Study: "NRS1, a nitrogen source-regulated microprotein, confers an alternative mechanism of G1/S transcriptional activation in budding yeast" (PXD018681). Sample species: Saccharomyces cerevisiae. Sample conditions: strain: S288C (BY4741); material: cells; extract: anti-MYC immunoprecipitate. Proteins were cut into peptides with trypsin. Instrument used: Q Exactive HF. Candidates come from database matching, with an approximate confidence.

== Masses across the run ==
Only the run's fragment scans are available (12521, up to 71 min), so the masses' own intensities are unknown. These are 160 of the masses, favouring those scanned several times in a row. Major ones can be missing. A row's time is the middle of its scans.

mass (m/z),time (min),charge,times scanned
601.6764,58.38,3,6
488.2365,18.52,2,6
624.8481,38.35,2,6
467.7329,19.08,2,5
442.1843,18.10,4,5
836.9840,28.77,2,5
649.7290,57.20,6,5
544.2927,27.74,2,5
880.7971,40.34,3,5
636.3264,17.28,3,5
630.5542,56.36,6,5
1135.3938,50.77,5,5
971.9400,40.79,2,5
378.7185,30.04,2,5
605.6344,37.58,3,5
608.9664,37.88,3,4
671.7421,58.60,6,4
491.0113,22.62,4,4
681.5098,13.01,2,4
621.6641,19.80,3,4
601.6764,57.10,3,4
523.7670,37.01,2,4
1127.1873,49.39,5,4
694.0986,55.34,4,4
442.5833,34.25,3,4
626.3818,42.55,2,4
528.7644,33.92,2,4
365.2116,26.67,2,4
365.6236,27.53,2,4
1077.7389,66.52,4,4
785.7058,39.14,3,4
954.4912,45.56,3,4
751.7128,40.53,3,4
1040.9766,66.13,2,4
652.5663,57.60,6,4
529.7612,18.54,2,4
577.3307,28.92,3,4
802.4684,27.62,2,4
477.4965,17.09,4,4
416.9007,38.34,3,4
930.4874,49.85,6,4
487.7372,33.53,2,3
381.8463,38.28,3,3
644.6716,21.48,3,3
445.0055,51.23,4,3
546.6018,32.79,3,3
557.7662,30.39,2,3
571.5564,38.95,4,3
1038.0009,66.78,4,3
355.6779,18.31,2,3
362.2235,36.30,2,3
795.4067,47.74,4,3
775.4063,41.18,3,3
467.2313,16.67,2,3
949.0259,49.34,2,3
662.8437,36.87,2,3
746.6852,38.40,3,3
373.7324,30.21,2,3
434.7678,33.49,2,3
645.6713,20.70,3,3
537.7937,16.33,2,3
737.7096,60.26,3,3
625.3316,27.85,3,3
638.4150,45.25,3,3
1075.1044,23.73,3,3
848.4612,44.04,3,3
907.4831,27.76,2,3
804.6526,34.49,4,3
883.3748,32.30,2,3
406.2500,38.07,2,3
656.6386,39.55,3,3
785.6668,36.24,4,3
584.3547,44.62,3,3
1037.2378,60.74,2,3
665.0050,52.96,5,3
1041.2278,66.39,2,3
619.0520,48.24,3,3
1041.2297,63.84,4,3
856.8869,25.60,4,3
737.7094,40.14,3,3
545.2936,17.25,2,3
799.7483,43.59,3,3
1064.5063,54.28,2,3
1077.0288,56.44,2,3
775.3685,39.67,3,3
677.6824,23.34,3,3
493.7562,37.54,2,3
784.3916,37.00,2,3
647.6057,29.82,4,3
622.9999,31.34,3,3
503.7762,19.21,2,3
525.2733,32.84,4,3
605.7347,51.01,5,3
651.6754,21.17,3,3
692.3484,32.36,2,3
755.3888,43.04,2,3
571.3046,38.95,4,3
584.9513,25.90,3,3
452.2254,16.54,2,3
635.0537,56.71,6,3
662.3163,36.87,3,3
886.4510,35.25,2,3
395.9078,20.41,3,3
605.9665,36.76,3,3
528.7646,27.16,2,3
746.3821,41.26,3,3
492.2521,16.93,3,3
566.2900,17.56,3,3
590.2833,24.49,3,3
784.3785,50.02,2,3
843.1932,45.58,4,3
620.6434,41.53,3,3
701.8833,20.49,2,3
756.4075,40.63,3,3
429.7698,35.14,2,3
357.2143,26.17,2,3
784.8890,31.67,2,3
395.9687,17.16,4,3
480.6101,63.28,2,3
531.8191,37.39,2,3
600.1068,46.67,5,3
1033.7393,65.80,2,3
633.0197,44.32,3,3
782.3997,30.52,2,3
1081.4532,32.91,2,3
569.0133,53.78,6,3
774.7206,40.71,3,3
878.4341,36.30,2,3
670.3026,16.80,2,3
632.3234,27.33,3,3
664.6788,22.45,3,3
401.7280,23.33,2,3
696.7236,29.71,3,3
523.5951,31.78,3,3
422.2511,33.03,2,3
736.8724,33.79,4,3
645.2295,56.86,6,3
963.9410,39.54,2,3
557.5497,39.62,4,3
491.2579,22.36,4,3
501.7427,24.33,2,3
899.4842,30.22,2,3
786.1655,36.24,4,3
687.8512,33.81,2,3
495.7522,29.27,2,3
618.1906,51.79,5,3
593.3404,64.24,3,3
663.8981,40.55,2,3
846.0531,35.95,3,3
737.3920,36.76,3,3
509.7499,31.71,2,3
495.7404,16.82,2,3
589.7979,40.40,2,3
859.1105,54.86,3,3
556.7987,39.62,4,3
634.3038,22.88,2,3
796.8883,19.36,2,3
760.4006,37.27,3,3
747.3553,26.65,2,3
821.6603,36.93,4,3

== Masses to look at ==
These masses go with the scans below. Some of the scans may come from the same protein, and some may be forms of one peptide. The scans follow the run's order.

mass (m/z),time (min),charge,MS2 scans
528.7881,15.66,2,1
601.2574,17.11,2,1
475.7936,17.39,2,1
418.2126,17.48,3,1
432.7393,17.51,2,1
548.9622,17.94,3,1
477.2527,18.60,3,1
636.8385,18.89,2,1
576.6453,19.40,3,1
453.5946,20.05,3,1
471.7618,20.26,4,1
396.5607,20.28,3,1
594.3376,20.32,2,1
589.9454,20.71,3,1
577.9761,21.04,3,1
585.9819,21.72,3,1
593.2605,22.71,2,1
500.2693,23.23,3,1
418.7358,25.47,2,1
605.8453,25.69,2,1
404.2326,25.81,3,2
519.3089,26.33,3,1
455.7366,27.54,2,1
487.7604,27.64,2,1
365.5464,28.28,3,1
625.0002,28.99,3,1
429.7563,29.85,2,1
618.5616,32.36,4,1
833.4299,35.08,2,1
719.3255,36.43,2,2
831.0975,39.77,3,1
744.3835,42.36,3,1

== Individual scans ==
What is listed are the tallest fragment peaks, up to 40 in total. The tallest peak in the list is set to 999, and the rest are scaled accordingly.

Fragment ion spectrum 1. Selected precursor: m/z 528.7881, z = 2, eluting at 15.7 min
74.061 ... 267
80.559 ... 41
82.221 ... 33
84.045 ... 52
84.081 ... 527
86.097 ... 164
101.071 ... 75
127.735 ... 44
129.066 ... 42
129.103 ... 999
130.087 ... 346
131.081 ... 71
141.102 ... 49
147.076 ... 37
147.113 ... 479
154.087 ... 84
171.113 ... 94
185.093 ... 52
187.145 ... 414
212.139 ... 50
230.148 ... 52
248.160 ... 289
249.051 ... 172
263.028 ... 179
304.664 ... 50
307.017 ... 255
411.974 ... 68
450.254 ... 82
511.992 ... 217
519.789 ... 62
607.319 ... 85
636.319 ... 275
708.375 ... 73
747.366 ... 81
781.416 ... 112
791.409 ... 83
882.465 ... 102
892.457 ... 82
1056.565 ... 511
Ions assigned: none made
Interpretation: none found

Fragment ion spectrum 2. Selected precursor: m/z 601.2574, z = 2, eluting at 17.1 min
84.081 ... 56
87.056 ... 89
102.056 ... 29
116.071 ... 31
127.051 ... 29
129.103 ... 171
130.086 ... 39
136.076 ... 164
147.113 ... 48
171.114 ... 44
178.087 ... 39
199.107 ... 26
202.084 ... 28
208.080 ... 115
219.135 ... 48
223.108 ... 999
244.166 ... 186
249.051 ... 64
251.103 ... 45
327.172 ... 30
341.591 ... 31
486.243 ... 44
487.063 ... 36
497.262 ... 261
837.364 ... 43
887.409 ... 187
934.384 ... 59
Ions assigned: 84.081 -> imm(K-NH3), 87.056 -> imm(N), 102.056 -> imm(E), 129.103 -> y1-H2O+, 130.086 -> y1-NH3+, 136.076 -> imm(Y), 147.113 -> y1+, 171.114 -> internal TP-CO, 199.107 -> internal TP, 202.084 -> internal NS, 223.108 -> a2+, 244.166 -> y2+, 251.103 -> b2+, 837.364 -> y7+, 887.409 -> y8-CH4SO+, 934.384 -> y8-NH3+
Interpretation: SYNSEM[Oxidation]ETPK 90%

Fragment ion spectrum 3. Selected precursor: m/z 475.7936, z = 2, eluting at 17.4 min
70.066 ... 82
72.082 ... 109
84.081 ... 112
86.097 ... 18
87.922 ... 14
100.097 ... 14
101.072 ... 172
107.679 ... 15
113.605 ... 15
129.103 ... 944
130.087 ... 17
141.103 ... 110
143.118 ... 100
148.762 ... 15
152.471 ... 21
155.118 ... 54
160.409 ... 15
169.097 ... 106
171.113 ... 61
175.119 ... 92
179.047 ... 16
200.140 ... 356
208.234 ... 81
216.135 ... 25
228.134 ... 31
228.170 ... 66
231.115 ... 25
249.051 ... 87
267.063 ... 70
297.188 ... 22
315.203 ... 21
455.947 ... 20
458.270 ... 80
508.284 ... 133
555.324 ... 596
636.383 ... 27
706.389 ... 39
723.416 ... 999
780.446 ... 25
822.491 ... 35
Ions assigned: 70.066 -> imm(P), 72.082 -> imm(V), 84.081 -> imm(K-NH3), 141.103 -> internal PA-CO, 169.097 -> internal PA, 175.119 -> y1+, 228.170 -> b2+, 458.270 -> y4+, 555.324 -> y5+, 706.389 -> y7-NH3+, 723.416 -> y7+
Interpretation: VKPAPPVSR 90%

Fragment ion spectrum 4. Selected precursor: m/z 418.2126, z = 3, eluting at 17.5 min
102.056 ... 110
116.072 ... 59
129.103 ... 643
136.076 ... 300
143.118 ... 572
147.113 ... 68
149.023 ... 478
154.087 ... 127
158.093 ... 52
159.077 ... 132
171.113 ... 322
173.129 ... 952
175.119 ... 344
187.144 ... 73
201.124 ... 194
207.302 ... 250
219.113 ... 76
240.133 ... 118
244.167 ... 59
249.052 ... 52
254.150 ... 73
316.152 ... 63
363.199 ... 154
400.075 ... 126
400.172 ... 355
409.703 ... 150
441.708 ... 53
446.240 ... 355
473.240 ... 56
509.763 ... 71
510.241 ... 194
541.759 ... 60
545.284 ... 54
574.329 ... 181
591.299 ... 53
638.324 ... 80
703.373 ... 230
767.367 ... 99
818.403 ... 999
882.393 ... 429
Ions assigned: 102.056 -> imm(E), 143.118 -> a2+, 158.093 -> y1-NH3+, 171.113 -> b2+, 175.119 -> y1+, 240.133 -> b3-H2O+, 316.152 -> internal SID, 363.199 -> y3+, 409.703 -> y7-CH4SO++, 441.708 -> y7++, 446.240 -> y4-CH4SO+, 509.763 -> y9-CH4SO++, 510.241 -> y4+, 541.759 -> y9++, 574.329 -> y5-CH4SO+, 638.324 -> y5+, 703.373 -> y6-CH4SO+, 767.367 -> y6+, 818.403 -> y7-CH4SO+, 882.393 -> y7+
Interpretation: VASIDEKM[Oxidation]STR 99%

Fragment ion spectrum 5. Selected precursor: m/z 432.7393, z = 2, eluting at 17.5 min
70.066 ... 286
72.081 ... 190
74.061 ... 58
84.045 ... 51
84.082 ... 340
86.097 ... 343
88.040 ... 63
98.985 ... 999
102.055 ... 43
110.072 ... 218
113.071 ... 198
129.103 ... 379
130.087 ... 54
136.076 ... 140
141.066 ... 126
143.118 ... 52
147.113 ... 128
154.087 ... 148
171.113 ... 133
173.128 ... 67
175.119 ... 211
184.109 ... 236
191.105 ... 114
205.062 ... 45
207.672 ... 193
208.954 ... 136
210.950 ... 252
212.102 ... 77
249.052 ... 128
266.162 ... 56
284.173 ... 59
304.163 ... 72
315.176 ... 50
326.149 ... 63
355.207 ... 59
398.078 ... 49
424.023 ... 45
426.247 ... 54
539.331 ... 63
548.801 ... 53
Ions assigned: 84.082 -> imm(K-NH3), 86.097 -> imm(L/I), 110.072 -> imm(H), 113.071 -> a1+, 129.103 -> y1-H2O+, 130.087 -> y1-NH3+, 141.066 -> b1+, 147.113 -> y1+, 184.109 -> a2+, 212.102 -> b2+, 266.162 -> y2-H2O+, 284.173 -> y2+, 326.149 -> b3+, 355.207 -> y3+, 426.247 -> y4+, 539.331 -> y5+
Interpretation: [Delta:H(2)C(2)]-NANLAAHK 75%

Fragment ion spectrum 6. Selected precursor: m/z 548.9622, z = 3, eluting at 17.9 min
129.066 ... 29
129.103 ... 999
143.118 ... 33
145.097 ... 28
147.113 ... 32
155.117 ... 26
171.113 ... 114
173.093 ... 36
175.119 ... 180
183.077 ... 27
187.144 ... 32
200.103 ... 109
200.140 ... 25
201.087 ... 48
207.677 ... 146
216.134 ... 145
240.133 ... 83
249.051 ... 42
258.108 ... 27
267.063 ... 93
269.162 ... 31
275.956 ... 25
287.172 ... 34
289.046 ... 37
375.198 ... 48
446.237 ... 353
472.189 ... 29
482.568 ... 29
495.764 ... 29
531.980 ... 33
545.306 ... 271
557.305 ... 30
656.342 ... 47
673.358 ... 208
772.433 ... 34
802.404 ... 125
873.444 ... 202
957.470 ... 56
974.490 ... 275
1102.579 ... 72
Ions assigned: 143.118 -> internal VA-CO, 145.097 -> internal TA-CO, 171.113 -> internal VA, 173.093 -> internal TA, 175.119 -> y1+, 183.077 -> internal AE-H2O, 200.103 -> internal AQ, 200.140 -> internal KA, 201.087 -> internal AE, 216.134 -> b2+, 258.108 -> internal EQ, 269.162 -> b3-H2O+, 287.172 -> b3+, 375.198 -> y3+, 446.237 -> y4+, 545.306 -> y5+, 656.342 -> y6-NH3+, 673.358 -> y6+, 772.433 -> b7+, 802.404 -> y7+, 873.444 -> y8+, 957.470 -> y9-NH3+, 974.490 -> y9+, 1102.579 -> y10+
Interpretation: SKAQQKTAEQVAAER 99%

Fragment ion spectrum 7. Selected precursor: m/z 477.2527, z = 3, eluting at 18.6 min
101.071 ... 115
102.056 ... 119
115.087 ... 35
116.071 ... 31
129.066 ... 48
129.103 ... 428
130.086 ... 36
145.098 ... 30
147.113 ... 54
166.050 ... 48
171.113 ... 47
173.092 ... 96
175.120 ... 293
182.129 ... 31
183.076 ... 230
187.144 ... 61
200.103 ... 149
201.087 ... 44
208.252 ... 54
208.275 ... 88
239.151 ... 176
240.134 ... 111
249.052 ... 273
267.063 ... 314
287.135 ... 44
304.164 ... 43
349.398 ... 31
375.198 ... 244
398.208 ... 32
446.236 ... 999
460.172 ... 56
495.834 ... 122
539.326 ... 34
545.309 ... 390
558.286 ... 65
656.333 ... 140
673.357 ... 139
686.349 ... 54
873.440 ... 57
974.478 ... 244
Relative to scan 6, the neutral mass is about 215.13 Da lighter. Shared peaks include that scan's y1+, y3+, y4+, y5+, y6+, y8+ and y9+.
Ions assigned: 101.071 -> imm(Q), 102.056 -> imm(E), 145.098 -> internal TA-CO, 171.113 -> internal VA, 173.092 -> internal TA, 175.120 -> y1+, 183.076 -> b2-NH3+, 200.103 -> b2+, 201.087 -> internal AE, 287.135 -> y2-NH3+, 304.164 -> y2+, 375.198 -> y3+, 446.236 -> y4+, 545.309 -> y5+, 656.333 -> y6-NH3+, 673.357 -> y6+, 873.440 -> y8+, 974.478 -> y9+
Interpretation: AQQKTAEQVAAER 99%

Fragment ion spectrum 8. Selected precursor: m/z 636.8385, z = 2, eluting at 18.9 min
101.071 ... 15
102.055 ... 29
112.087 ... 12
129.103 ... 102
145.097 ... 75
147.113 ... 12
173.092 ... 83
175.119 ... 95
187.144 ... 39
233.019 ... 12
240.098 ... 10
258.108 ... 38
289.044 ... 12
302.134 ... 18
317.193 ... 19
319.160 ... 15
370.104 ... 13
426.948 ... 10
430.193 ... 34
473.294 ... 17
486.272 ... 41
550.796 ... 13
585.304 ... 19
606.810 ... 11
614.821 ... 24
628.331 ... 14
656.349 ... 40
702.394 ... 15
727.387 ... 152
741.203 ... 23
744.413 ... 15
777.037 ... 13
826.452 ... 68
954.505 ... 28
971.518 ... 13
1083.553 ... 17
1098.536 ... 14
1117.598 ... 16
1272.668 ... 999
Ions assigned: 101.071 -> imm(Q), 102.055 -> imm(E), 112.087 -> imm(R-NH3), 145.097 -> a2+, 173.092 -> b2+, 175.119 -> y1+, 302.134 -> b3+, 317.193 -> y3+, 430.193 -> b4+, 473.294 -> y4+, 486.272 -> y9++, 550.796 -> y10++, 585.304 -> y5-NH3+, 628.331 -> p-NH3++, 656.349 -> y6-NH3+, 727.387 -> y7-NH3+, 744.413 -> y7+, 826.452 -> y8-NH3+, 954.505 -> y9-NH3+, 1083.553 -> y10-NH3+, 1272.668 -> p+
Interpretation: TAEQVAAERAAR 99%

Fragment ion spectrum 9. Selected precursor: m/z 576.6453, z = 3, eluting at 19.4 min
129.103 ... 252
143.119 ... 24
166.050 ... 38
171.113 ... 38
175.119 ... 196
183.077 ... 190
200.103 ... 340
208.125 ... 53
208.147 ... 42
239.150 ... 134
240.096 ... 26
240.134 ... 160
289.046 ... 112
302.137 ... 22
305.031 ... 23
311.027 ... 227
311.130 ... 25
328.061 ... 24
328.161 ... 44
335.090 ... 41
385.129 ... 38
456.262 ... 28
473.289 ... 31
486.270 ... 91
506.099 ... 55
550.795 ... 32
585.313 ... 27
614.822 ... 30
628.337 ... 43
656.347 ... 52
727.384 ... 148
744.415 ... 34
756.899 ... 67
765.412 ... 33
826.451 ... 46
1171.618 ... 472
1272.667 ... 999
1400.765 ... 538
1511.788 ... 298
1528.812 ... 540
Relative to scan 7, the neutral mass is about 298.18 Da heavier. Recurring here: that scan's b2+ and y1+. Shifted by that mass: that scan's y4+ to 744.415 (y7+ here), y8+ to 1171.618 (y11+ here), y9+ to 1272.667 (y12+ here).
Ions assigned: 143.119 -> internal VA-CO, 171.113 -> internal VA, 175.119 -> y1+, 183.077 -> b2-NH3+, 200.103 -> b2+, 302.137 -> internal TAE, 311.130 -> b3-NH3+, 328.161 -> b3+, 456.262 -> b4+, 473.289 -> y4+, 486.270 -> y9++, 550.795 -> y10++, 585.313 -> y5-NH3+, 628.337 -> b6+, 656.347 -> y6-NH3+, 727.384 -> y7-NH3+, 744.415 -> y7+, 826.451 -> y8-NH3+, 1171.618 -> y11+, 1272.667 -> y12+, 1400.765 -> y13+, 1511.788 -> y14-NH3+, 1528.812 -> y14+
Interpretation: AQQKTAEQVAAERAAR 99%

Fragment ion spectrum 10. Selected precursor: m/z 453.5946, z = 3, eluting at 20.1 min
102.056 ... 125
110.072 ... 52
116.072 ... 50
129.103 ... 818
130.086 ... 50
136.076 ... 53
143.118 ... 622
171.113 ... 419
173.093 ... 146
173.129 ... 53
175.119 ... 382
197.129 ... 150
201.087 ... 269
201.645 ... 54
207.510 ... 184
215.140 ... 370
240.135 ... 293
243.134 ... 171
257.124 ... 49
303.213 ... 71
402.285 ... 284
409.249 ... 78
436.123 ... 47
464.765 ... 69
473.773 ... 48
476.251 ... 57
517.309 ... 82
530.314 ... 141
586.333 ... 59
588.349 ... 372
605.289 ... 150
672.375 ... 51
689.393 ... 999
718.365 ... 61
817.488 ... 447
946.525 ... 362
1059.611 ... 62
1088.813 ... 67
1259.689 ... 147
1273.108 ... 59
Ions assigned: 102.056 -> imm(E), 143.118 -> a2+, 171.113 -> b2+, 173.093 -> internal TA, 175.119 -> y1+, 201.087 -> internal AE, 201.645 -> y3++, 215.140 -> internal EI-CO, 243.134 -> internal EI, 303.213 -> y2+, 402.285 -> y3+, 409.249 -> y7++, 464.765 -> y8-H2O++, 473.773 -> y8++, 517.309 -> y4+, 530.314 -> y9++, 588.349 -> y5+, 672.375 -> y6-NH3+, 689.393 -> y6+, 817.488 -> y7+, 946.525 -> y8+, 1059.611 -> y9+, 1259.689 -> y11+
Interpretation: VAEIEKTADVKR 99%

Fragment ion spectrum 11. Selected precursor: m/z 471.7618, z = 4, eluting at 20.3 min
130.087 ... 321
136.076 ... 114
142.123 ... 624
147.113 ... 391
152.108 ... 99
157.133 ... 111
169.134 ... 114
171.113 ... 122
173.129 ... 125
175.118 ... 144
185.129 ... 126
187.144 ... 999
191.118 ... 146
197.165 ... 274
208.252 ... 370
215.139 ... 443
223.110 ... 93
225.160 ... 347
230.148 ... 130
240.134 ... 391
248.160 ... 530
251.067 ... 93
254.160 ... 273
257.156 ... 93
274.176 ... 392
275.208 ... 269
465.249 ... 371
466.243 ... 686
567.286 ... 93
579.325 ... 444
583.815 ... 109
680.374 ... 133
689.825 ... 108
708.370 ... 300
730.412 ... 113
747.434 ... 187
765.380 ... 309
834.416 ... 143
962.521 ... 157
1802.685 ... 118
Ions assigned: 130.087 -> y1-NH3+, 147.113 -> y1+, 187.144 -> a2+, 215.139 -> b2+, 275.208 -> y2+, 466.243 -> internal PRPD, 579.325 -> internal PRPDL, 680.374 -> b6+, 708.370 -> internal PRPDLE, 730.412 -> y6-NH3+, 747.434 -> y6+, 962.521 -> y9+
Interpretation: ITPRPDLEGSASQKEKK 90%

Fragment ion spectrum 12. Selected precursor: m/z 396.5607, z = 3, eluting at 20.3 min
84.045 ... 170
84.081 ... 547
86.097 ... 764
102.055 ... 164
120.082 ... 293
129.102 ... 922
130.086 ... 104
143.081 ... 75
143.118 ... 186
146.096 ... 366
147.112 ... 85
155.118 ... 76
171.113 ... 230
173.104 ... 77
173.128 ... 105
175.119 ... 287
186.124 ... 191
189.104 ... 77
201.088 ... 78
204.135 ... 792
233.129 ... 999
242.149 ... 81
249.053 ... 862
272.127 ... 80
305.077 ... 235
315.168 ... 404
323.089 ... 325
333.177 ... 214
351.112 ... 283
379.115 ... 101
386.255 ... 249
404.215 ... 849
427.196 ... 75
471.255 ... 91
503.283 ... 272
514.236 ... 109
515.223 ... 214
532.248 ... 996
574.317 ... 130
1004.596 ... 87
Ions assigned: 84.045 -> imm(E-H2O), 84.081 -> imm(K-NH3), 86.097 -> imm(L/I), 102.055 -> imm(E), 129.102 -> y1-H2O+, 130.086 -> y1-NH3+, 147.112 -> y1+, 186.124 -> y2-H2O+, 204.135 -> y2+, 242.149 -> internal AAV, 272.127 -> internal EAA, 315.168 -> y3-H2O+, 333.177 -> y3+, 404.215 -> y4+, 503.283 -> y5+, 574.317 -> y6+
Interpretation: LTKEAAAVAEGK 99%

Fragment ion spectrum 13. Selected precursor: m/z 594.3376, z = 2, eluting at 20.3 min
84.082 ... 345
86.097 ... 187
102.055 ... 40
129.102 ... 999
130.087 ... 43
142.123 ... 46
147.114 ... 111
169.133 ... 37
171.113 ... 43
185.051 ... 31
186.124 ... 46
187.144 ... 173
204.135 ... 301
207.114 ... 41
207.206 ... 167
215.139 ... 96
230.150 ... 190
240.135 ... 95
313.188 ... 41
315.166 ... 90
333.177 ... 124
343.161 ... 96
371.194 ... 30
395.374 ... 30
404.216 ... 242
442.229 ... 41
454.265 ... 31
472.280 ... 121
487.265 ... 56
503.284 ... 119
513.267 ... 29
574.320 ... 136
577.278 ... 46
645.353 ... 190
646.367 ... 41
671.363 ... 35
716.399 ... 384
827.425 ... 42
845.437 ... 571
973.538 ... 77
The same neutral mass as scan 12, in a different charge state and at about the same time. The peaks in common include scan 12's y1+, y2+, y3+, y4+, y5+ and y6+.
Ions assigned: 84.082 -> imm(K-NH3), 86.097 -> imm(L/I), 102.055 -> imm(E), 129.102 -> y1-H2O+, 130.087 -> y1-NH3+, 147.114 -> y1+, 171.113 -> internal AV, 186.124 -> y2-H2O+, 187.144 -> a2+, 204.135 -> y2+, 215.139 -> b2+, 230.150 -> internal TK, 313.188 -> internal AAAV, 315.166 -> y3-H2O+, 333.177 -> y3+, 343.161 -> internal EAAA, 371.194 -> internal AVAE, 404.216 -> y4+, 454.265 -> b4-H2O+, 472.280 -> b4+, 487.265 -> y10++, 503.284 -> y5+, 574.320 -> y6+, 645.353 -> y7+, 716.399 -> y8+, 827.425 -> y9-H2O+, 845.437 -> y9+, 973.538 -> y10+
Interpretation: LTKEAAAVAEGK 99%

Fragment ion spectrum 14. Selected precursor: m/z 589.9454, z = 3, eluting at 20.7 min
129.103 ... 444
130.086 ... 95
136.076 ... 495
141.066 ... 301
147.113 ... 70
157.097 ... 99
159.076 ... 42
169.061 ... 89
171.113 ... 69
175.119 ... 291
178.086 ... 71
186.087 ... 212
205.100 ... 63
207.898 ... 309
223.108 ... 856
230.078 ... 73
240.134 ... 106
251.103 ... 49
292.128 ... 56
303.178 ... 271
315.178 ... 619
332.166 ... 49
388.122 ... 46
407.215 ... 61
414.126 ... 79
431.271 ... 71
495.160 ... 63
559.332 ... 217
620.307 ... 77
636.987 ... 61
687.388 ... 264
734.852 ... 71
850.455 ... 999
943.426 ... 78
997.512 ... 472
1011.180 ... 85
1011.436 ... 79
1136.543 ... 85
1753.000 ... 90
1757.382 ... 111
Ions assigned: 136.076 -> imm(Y), 169.061 -> b2-NH3+, 175.119 -> y1+, 186.087 -> b2+, 230.078 -> internal ND, 292.128 -> internal YQ, 303.178 -> y2+, 431.271 -> y3+, 559.332 -> y4+, 620.307 -> y9++, 687.388 -> y5+, 734.852 -> y11++, 850.455 -> y6+, 997.512 -> y7+
Interpretation: NANDNNQFYQQKQR 99%

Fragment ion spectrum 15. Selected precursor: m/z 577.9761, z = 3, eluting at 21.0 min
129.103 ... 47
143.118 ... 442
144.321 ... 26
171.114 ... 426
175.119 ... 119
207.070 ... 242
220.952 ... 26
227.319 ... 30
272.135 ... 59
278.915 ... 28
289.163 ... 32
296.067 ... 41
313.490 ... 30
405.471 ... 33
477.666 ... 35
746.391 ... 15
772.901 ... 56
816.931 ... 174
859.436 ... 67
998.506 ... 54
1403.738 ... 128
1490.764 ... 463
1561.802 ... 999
Ions assigned: 143.118 -> a2+, 171.114 -> b2+, 175.119 -> y1+, 272.135 -> y2-NH3+, 289.163 -> y2+, 772.901 -> y14-NH3++, 816.931 -> y15++, 859.436 -> y7+, 998.506 -> y8-NH3+, 1403.738 -> y12+, 1490.764 -> y13+, 1561.802 -> y14+
Interpretation: VAASSTSLRNQNTINR 90%

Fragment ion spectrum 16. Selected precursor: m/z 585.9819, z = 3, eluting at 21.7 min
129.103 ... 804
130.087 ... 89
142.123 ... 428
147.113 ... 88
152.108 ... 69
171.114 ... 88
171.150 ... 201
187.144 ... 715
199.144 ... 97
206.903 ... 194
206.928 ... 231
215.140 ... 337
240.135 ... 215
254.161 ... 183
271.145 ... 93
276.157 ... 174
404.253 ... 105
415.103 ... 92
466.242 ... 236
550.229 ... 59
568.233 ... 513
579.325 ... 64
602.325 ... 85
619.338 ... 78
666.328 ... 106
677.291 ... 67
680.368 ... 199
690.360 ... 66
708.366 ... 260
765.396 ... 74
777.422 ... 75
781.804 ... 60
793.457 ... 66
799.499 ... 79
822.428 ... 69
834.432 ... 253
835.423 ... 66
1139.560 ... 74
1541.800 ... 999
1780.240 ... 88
Against scan 11, the neutral mass is about 128.09 Da lighter. Shared peaks include that scan's b2+, b6+ and y1+. Moved by the same mass: that scan's y6+ to 619.338 (y5+ here), y9+ to 834.432 (y8+ here).
Ions assigned: 129.103 -> y1-H2O+, 130.087 -> y1-NH3+, 147.113 -> y1+, 187.144 -> a2+, 215.140 -> b2+, 254.161 -> internal PR, 276.157 -> y2+, 404.253 -> y3+, 466.242 -> internal PRPD, 579.325 -> internal PRPDL, 602.325 -> y5-NH3+, 619.338 -> y5+, 680.368 -> b6+, 708.366 -> internal PRPDLE, 777.422 -> y7+, 793.457 -> b7+, 834.432 -> y8+, 1541.800 -> y14+
Interpretation: ITPRPDLEGSASQKEK 99%

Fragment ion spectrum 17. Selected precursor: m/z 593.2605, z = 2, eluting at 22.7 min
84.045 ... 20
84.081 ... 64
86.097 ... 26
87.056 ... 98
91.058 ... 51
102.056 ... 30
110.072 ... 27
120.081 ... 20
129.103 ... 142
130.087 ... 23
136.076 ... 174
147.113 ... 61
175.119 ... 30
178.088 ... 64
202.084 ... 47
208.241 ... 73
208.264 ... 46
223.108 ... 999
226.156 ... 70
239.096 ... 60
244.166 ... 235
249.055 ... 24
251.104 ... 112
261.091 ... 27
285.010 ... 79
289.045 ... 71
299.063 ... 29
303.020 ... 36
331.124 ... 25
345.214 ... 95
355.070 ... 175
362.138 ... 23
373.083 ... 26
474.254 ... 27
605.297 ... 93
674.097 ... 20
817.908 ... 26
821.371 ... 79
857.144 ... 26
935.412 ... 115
Against scan 2, the neutral mass is about 15.99 Da lighter. Shared peaks include that scan's b2+, y1+ and y2+. Shifted by that mass: scan 2's y7+ to 821.371.
Ions assigned: 84.045 -> imm(E-H2O), 84.081 -> imm(K-NH3), 87.056 -> imm(N), 102.056 -> imm(E), 129.103 -> y1-H2O+, 130.087 -> y1-NH3+, 136.076 -> imm(Y), 147.113 -> y1+, 202.084 -> internal NS, 223.108 -> a2+, 226.156 -> y2-H2O+, 244.166 -> y2+, 251.104 -> b2+, 261.091 -> internal EM, 331.124 -> internal NSE, 345.214 -> y3+, 362.138 -> internal MET, 474.254 -> y4+, 605.297 -> y5+, 821.371 -> y7+, 935.412 -> y8+
Interpretation: SYNSEMETPK 99%

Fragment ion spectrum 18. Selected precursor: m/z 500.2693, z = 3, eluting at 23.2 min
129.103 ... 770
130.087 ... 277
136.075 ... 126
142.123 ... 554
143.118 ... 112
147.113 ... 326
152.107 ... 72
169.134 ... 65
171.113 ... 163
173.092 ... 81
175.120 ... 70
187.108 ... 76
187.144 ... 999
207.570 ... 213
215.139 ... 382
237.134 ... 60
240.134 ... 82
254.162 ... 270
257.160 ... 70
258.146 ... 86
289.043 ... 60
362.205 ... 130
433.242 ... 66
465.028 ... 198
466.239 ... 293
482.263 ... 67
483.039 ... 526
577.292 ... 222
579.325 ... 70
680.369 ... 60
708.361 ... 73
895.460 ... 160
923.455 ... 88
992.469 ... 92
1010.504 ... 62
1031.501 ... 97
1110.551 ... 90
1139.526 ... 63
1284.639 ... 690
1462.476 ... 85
Against scan 16, this peptide measures about 257.14 Da lighter. The peaks in common include scan 16's b2+, b6+ and y1+. Shifted by that mass: scan 16's y5+ to 362.205 (y3+ here), y8+ to 577.292 (y6+ here), y14+ to 1284.639 (y12+ here).
Ions assigned: 129.103 -> y1-H2O+, 130.087 -> y1-NH3+, 147.113 -> y1+, 173.092 -> y3-NH3++, 187.144 -> a2+, 215.139 -> b2+, 254.162 -> internal PR, 257.160 -> y2-H2O+, 258.146 -> y2-NH3+, 362.205 -> y3+, 433.242 -> y4+, 466.239 -> internal PRPD, 577.292 -> y6+, 579.325 -> internal PRPDL, 680.369 -> b6+, 1031.501 -> y10+, 1284.639 -> y12+
Interpretation: ITPRPDLEGSASQK 99%

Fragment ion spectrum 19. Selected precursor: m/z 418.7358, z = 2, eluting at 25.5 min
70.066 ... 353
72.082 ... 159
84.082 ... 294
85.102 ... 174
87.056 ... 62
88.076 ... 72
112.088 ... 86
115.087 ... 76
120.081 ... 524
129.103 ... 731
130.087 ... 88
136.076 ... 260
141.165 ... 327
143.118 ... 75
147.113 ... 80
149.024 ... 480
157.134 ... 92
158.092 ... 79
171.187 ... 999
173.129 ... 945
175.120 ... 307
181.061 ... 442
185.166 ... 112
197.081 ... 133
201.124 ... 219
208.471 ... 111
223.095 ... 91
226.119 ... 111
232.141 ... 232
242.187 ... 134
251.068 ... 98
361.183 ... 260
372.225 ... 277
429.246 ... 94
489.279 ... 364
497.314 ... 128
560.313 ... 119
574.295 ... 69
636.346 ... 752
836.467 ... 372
Ions assigned: 84.082 -> imm(K-NH3), 112.088 -> imm(R-NH3), 120.081 -> imm(F), 158.092 -> y1-NH3+, 173.129 -> a2+, 175.120 -> y1+, 201.124 -> b2+, 232.141 -> y2+, 361.183 -> y3+, 489.279 -> y4+, 636.346 -> y5+, 836.467 -> p+
Interpretation: SLFKEGR 98%

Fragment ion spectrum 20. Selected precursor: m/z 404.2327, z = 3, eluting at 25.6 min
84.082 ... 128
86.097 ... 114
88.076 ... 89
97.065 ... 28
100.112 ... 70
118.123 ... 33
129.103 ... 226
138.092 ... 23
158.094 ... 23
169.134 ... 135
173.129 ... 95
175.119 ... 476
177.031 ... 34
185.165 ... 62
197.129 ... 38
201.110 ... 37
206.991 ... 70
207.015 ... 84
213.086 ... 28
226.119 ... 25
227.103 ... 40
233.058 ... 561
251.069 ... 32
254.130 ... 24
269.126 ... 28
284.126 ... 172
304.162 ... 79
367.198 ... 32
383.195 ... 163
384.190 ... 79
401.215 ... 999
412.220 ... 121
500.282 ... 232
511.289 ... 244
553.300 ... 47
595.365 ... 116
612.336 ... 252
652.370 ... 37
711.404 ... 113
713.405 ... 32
Ions assigned: 84.082 -> imm(K-NH3), 86.097 -> imm(L/I), 158.094 -> y1-NH3+, 169.134 -> internal VP-CO, 173.129 -> a2+, 175.119 -> y1+, 197.129 -> internal VP, 201.110 -> y3++, 213.086 -> internal PD, 227.103 -> internal PE, 284.126 -> internal PDA, 304.162 -> y2+, 383.195 -> internal PDAV, 384.190 -> y3-NH3+, 401.215 -> y3+, 412.220 -> internal KPDA, 500.282 -> y4+, 612.336 -> b6+, 711.404 -> b7+
Interpretation: SIKPDAVVPER 99%

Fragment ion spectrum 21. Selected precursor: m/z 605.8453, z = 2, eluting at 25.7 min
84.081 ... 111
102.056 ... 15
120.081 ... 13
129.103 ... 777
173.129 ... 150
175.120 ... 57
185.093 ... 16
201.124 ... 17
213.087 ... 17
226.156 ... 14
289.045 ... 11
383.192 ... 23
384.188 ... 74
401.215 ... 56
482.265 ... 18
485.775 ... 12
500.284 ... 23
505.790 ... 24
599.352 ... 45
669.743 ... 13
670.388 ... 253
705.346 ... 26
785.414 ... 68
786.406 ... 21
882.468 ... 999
The same neutral mass as scan 20, in a different charge state and at about the same time. The peaks in common include that scan's y1+, y3+ and y4+.
Ions assigned: 84.081 -> imm(K-NH3), 102.056 -> imm(E), 173.129 -> a2+, 175.120 -> y1+, 185.093 -> internal PD-CO, 201.124 -> b2+, 213.087 -> internal PD, 226.156 -> internal KP, 383.192 -> internal PDAV, 384.188 -> y3-NH3+, 401.215 -> y3+, 482.265 -> internal PDAVV, 500.284 -> y4+, 505.790 -> y9++, 599.352 -> y5+, 670.388 -> y6+, 785.414 -> y7+, 882.468 -> y8+
Interpretation: SIKPDAVVPER 99%

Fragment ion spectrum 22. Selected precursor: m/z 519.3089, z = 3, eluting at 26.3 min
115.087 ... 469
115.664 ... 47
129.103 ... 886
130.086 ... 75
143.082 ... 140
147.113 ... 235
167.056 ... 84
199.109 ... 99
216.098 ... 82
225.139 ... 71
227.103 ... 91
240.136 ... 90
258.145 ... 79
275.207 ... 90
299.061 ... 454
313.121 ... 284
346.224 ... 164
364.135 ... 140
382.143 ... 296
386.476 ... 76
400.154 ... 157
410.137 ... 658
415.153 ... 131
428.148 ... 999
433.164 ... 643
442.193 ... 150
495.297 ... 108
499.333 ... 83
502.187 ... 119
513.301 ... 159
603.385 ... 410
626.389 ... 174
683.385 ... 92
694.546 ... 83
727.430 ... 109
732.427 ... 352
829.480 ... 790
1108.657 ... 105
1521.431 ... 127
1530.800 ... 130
Ions assigned: 115.087 -> a2+, 129.103 -> y1-H2O+, 130.086 -> y1-NH3+, 143.082 -> b2+, 147.113 -> y1+, 275.207 -> y2+, 442.193 -> internal PESQ, 495.297 -> b5-H2O+, 513.301 -> b5+, 603.385 -> y5+, 626.389 -> b6+, 727.430 -> b7+, 732.427 -> y6+, 829.480 -> y7+
Interpretation: AAEKILTPESQLKK 99%

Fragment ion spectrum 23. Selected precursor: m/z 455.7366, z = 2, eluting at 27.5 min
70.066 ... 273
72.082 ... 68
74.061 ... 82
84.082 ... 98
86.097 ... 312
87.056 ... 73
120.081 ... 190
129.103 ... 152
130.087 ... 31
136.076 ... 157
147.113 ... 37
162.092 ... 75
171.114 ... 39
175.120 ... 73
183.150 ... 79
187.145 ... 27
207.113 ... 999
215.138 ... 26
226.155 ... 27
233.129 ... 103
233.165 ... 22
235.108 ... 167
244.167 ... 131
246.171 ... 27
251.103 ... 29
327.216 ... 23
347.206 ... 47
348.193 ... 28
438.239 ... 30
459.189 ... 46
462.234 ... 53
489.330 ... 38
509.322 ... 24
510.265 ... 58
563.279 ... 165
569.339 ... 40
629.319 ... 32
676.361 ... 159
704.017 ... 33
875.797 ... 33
Ions assigned: 74.061 -> imm(T), 84.082 -> imm(K-NH3), 86.097 -> imm(L/I), 87.056 -> imm(N), 120.081 -> imm(F), 129.103 -> y1-H2O+, 130.087 -> y1-NH3+, 147.113 -> y1+, 187.145 -> internal LT-CO, 207.113 -> a2+, 215.138 -> internal LT, 235.108 -> b2+, 348.193 -> b3+, 462.234 -> y4+, 563.279 -> b5+, 676.361 -> y6+
Interpretation: SFLTNNSK 98%

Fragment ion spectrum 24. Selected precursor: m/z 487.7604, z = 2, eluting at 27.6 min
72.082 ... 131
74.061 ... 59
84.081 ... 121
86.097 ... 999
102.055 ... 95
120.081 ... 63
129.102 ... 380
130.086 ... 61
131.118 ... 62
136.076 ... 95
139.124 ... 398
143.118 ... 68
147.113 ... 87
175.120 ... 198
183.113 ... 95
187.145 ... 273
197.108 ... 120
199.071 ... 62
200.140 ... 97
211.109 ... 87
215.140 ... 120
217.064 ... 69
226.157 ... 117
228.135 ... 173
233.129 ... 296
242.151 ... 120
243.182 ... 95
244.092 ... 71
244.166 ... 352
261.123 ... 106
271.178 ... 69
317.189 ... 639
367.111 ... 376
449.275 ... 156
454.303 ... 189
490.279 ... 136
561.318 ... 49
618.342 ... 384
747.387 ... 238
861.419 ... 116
Ions assigned: 86.097 -> imm(L/I), 102.055 -> imm(E), 175.120 -> y1+, 200.140 -> a2+, 211.109 -> b2-NH3+, 228.135 -> b2+, 271.178 -> y2-NH3+, 490.279 -> y4+, 561.318 -> y5+, 618.342 -> y6+, 747.387 -> y7+, 861.419 -> y8+
Interpretation: INEGAAMIR 99%

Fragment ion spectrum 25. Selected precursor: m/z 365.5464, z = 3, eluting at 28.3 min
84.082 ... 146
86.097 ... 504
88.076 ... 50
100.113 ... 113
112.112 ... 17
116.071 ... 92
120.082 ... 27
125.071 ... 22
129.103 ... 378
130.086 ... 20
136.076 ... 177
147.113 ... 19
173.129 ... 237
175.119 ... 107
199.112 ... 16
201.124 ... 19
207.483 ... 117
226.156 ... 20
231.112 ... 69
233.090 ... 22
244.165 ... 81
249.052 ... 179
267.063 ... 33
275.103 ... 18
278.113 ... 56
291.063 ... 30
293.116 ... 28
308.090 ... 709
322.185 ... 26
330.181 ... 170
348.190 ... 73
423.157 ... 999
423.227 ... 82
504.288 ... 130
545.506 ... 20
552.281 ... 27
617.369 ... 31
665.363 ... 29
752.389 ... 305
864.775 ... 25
Ions assigned: 84.082 -> imm(K-NH3), 86.097 -> imm(L/I), 120.082 -> imm(F), 175.119 -> y1+, 322.185 -> y2+, 423.227 -> y3+, 552.281 -> y4+, 665.363 -> y5+, 752.389 -> y6+
Interpretation: ITKSLETFR 90%

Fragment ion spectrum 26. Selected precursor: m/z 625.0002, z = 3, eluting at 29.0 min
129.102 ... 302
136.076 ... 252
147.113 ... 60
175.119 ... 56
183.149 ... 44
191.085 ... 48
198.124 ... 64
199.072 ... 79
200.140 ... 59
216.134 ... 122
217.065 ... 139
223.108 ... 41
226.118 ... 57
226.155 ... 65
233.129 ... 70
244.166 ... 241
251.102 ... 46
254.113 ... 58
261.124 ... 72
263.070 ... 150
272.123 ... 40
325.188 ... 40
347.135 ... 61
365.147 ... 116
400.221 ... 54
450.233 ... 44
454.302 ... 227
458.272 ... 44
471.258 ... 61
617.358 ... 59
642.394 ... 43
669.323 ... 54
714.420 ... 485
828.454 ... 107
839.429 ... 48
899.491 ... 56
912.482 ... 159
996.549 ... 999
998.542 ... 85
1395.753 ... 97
Ions assigned: 136.076 -> imm(Y), 175.119 -> y1+, 223.108 -> a2+, 226.118 -> internal PAG, 251.102 -> b2+, 254.113 -> internal PSS-H2O, 272.123 -> internal PSS, 325.188 -> internal NIP, 347.135 -> b3-H2O+, 365.147 -> b3+, 400.221 -> internal PSSK, 458.272 -> y4+, 642.394 -> y6+, 828.454 -> y8+, 899.491 -> y9+, 996.549 -> y10+, 1395.753 -> y14+
Interpretation: YSNIPSSKPAGEALSPVR 99%

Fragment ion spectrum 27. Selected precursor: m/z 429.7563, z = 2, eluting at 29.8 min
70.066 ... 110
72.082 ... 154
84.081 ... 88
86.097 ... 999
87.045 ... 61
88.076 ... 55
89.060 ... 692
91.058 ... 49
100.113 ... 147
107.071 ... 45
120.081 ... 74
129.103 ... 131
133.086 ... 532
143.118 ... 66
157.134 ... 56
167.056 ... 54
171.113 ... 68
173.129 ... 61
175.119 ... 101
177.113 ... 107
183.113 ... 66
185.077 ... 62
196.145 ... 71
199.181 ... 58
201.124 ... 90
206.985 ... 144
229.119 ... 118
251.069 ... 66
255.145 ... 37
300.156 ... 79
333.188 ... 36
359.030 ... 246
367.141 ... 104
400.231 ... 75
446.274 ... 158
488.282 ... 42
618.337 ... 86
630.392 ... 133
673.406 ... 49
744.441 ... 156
Ions assigned: 86.097 -> imm(L/I), 175.119 -> y1+, 201.124 -> a2+, 229.119 -> b2+, 300.156 -> b3+, 333.188 -> y3+, 446.274 -> y4+, 630.392 -> y6+
Interpretation: LDAIIASR 98%

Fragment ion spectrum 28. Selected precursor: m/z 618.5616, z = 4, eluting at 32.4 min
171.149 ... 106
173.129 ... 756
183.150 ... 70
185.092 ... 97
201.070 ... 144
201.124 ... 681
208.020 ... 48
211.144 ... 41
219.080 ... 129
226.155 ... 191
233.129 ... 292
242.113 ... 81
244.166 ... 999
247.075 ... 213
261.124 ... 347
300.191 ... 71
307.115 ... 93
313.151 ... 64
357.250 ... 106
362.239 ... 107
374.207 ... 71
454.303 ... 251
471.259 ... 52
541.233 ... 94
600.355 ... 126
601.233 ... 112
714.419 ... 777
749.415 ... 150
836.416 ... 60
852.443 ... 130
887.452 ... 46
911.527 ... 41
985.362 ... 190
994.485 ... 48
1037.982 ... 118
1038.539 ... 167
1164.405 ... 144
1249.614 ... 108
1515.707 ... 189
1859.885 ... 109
Ions assigned: 173.129 -> a2+, 201.124 -> b2+, 242.113 -> internal PSG, 300.191 -> b3+, 313.151 -> internal PSGA, 362.239 -> y3+, 836.416 -> y15++, 994.485 -> y19++, 1037.982 -> y20++, 1249.614 -> y11+, 1515.707 -> y13+, 1859.885 -> y17+
Interpretation: SIVPSGASTGVHEALEMRDGDKSK 90%

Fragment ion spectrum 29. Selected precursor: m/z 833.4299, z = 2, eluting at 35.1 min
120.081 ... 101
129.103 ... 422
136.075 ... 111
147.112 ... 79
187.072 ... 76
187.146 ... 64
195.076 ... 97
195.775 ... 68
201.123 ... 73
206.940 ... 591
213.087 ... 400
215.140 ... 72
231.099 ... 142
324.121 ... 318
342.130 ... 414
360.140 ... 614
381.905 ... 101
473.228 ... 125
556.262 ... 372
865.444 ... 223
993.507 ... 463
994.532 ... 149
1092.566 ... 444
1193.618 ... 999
Ions assigned: 120.081 -> imm(F), 129.103 -> y1-H2O+, 147.112 -> y1+, 201.123 -> internal TV, 213.087 -> b2-H2O+, 215.140 -> internal LT, 231.099 -> b2+, 342.130 -> b3-H2O+, 360.140 -> b3+, 473.228 -> b4+, 556.262 -> b5-H2O+, 865.444 -> y7+, 993.507 -> y8+, 1092.566 -> y9+, 1193.618 -> y10+
Interpretation: [Acetyl]-STELTVQSERAFQK 99%

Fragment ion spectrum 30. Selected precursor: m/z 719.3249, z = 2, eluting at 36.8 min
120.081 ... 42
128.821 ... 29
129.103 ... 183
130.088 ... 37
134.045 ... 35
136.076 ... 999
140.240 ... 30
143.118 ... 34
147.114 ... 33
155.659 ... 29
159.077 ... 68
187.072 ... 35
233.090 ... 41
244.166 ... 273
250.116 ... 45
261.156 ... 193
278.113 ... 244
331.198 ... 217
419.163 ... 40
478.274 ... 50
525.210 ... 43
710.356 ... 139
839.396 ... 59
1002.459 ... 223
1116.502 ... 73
Ions assigned: 120.081 -> imm(F), 129.103 -> y1-H2O+, 130.088 -> y1-NH3+, 136.076 -> imm(Y), 147.114 -> y1+, 159.077 -> b2+, 244.166 -> y2+, 278.113 -> internal YN, 331.198 -> y3+, 419.163 -> b4-NH3+, 478.274 -> y4+, 710.356 -> y6+, 839.396 -> y7+, 1002.459 -> y8+, 1116.502 -> y9+
Interpretation: SAYNYEMTFSPK 99%

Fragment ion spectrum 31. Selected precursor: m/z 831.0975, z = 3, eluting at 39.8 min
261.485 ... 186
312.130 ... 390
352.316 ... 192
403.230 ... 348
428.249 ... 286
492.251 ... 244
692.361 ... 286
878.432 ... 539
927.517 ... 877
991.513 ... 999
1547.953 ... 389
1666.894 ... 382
Ions assigned: 312.130 -> b3+, 428.249 -> y4-CH4SO+, 492.251 -> y4+, 692.361 -> y6+, 927.517 -> y9-CH4SO+, 991.513 -> y9+
Interpretation: SSHIDYLDSIQLKPTTLSPTM[Oxidation]K 60%

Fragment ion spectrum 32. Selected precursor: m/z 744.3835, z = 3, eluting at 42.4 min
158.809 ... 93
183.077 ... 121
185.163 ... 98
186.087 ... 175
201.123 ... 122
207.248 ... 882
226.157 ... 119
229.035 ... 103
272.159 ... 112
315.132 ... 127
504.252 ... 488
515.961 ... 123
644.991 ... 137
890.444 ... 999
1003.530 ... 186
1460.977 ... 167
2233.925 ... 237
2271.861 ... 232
Ions assigned: 183.077 -> b2-H2O+, 186.087 -> internal AN, 201.123 -> internal SL, 315.132 -> b3+, 504.252 -> y5+, 890.444 -> y9+, 1003.530 -> y10+
Interpretation: [Acetyl]-SANLDKSLDEIIGSNKAGSNR 60%

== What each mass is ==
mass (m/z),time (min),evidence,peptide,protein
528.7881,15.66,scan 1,no label,-
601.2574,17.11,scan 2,SYNSEM[Oxidation]ETPK,BSP1
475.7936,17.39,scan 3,VKPAPPVSR,BSP1
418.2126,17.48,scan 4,VASIDEKM[Oxidation]STR,MET6
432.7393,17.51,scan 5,[Delta:H(2)C(2)]-NANLAAHK (uncertain),"BSP1, if the peptide is right"
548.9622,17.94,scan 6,SKAQQKTAEQVAAER,RPL7A
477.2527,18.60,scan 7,AQQKTAEQVAAER,RPL7A
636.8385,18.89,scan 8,TAEQVAAERAAR,RPL7A
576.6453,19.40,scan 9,AQQKTAEQVAAERAAR,RPL7A
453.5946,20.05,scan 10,VAEIEKTADVKR,RPL20A
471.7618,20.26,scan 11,ITPRPDLEGSASQKEKK,BSP1
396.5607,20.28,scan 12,LTKEAAAVAEGK,RPL8A
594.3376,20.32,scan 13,LTKEAAAVAEGK,RPL8A
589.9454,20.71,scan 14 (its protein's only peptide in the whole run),NANDNNQFYQQKQR,PAB1 (rests on one peptide)
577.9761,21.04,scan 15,VAASSTSLRNQNTINR,CHC1
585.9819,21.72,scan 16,ITPRPDLEGSASQKEK,BSP1
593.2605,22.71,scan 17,SYNSEMETPK,BSP1
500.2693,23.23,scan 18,ITPRPDLEGSASQK,BSP1
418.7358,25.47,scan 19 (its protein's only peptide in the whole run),SLFKEGR,ILV5 (rests on one peptide)
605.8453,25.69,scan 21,SIKPDAVVPER,BSP1
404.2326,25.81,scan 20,SIKPDAVVPER,BSP1
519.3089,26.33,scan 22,AAEKILTPESQLKK,RPL7A
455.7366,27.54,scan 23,SFLTNNSK,BSP1
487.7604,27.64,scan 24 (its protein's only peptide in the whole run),INEGAAMIR,SNZ2 (or a close relative) (rests on one peptide)
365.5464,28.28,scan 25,ITKSLETFR,FBA1
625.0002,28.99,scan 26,YSNIPSSKPAGEALSPVR,BSP1
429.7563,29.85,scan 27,LDAIIASR,BSP1
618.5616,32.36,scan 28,SIVPSGASTGVHEALEMRDGDKSK,ENO1
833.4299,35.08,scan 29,[Acetyl]-STELTVQSERAFQK,RPS11A
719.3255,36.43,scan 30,SAYNYEMTFSPK,BSP1
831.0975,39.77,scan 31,SSHIDYLDSIQLKPTTLSPTM[Oxidation]K (uncertain),"BSP1, if the peptide is right"
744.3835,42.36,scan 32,[Acetyl]-SANLDKSLDEIIGSNKAGSNR (uncertain),"YRA1, if the peptide is right"

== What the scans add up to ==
- Scans 2, 3, 11, 16, 17, 18, 20, 21, 23, 26, 27 and 30: 10 peptides of F-actin capping regulator BSP1 (BSP1, Q06604). These scans cover residues 25-42, 70-81, 95-111, 225-244, 265-274, 434-441 and 512-519 of its 576 residues. Scans 5 and 31 may belong here too.
- Scans 6, 7, 8, 9 and 22: 5 peptides of Large ribosomal subunit protein uL30A (RPL7A, P05737). These scans cover residues 2-33 of its 244 residues.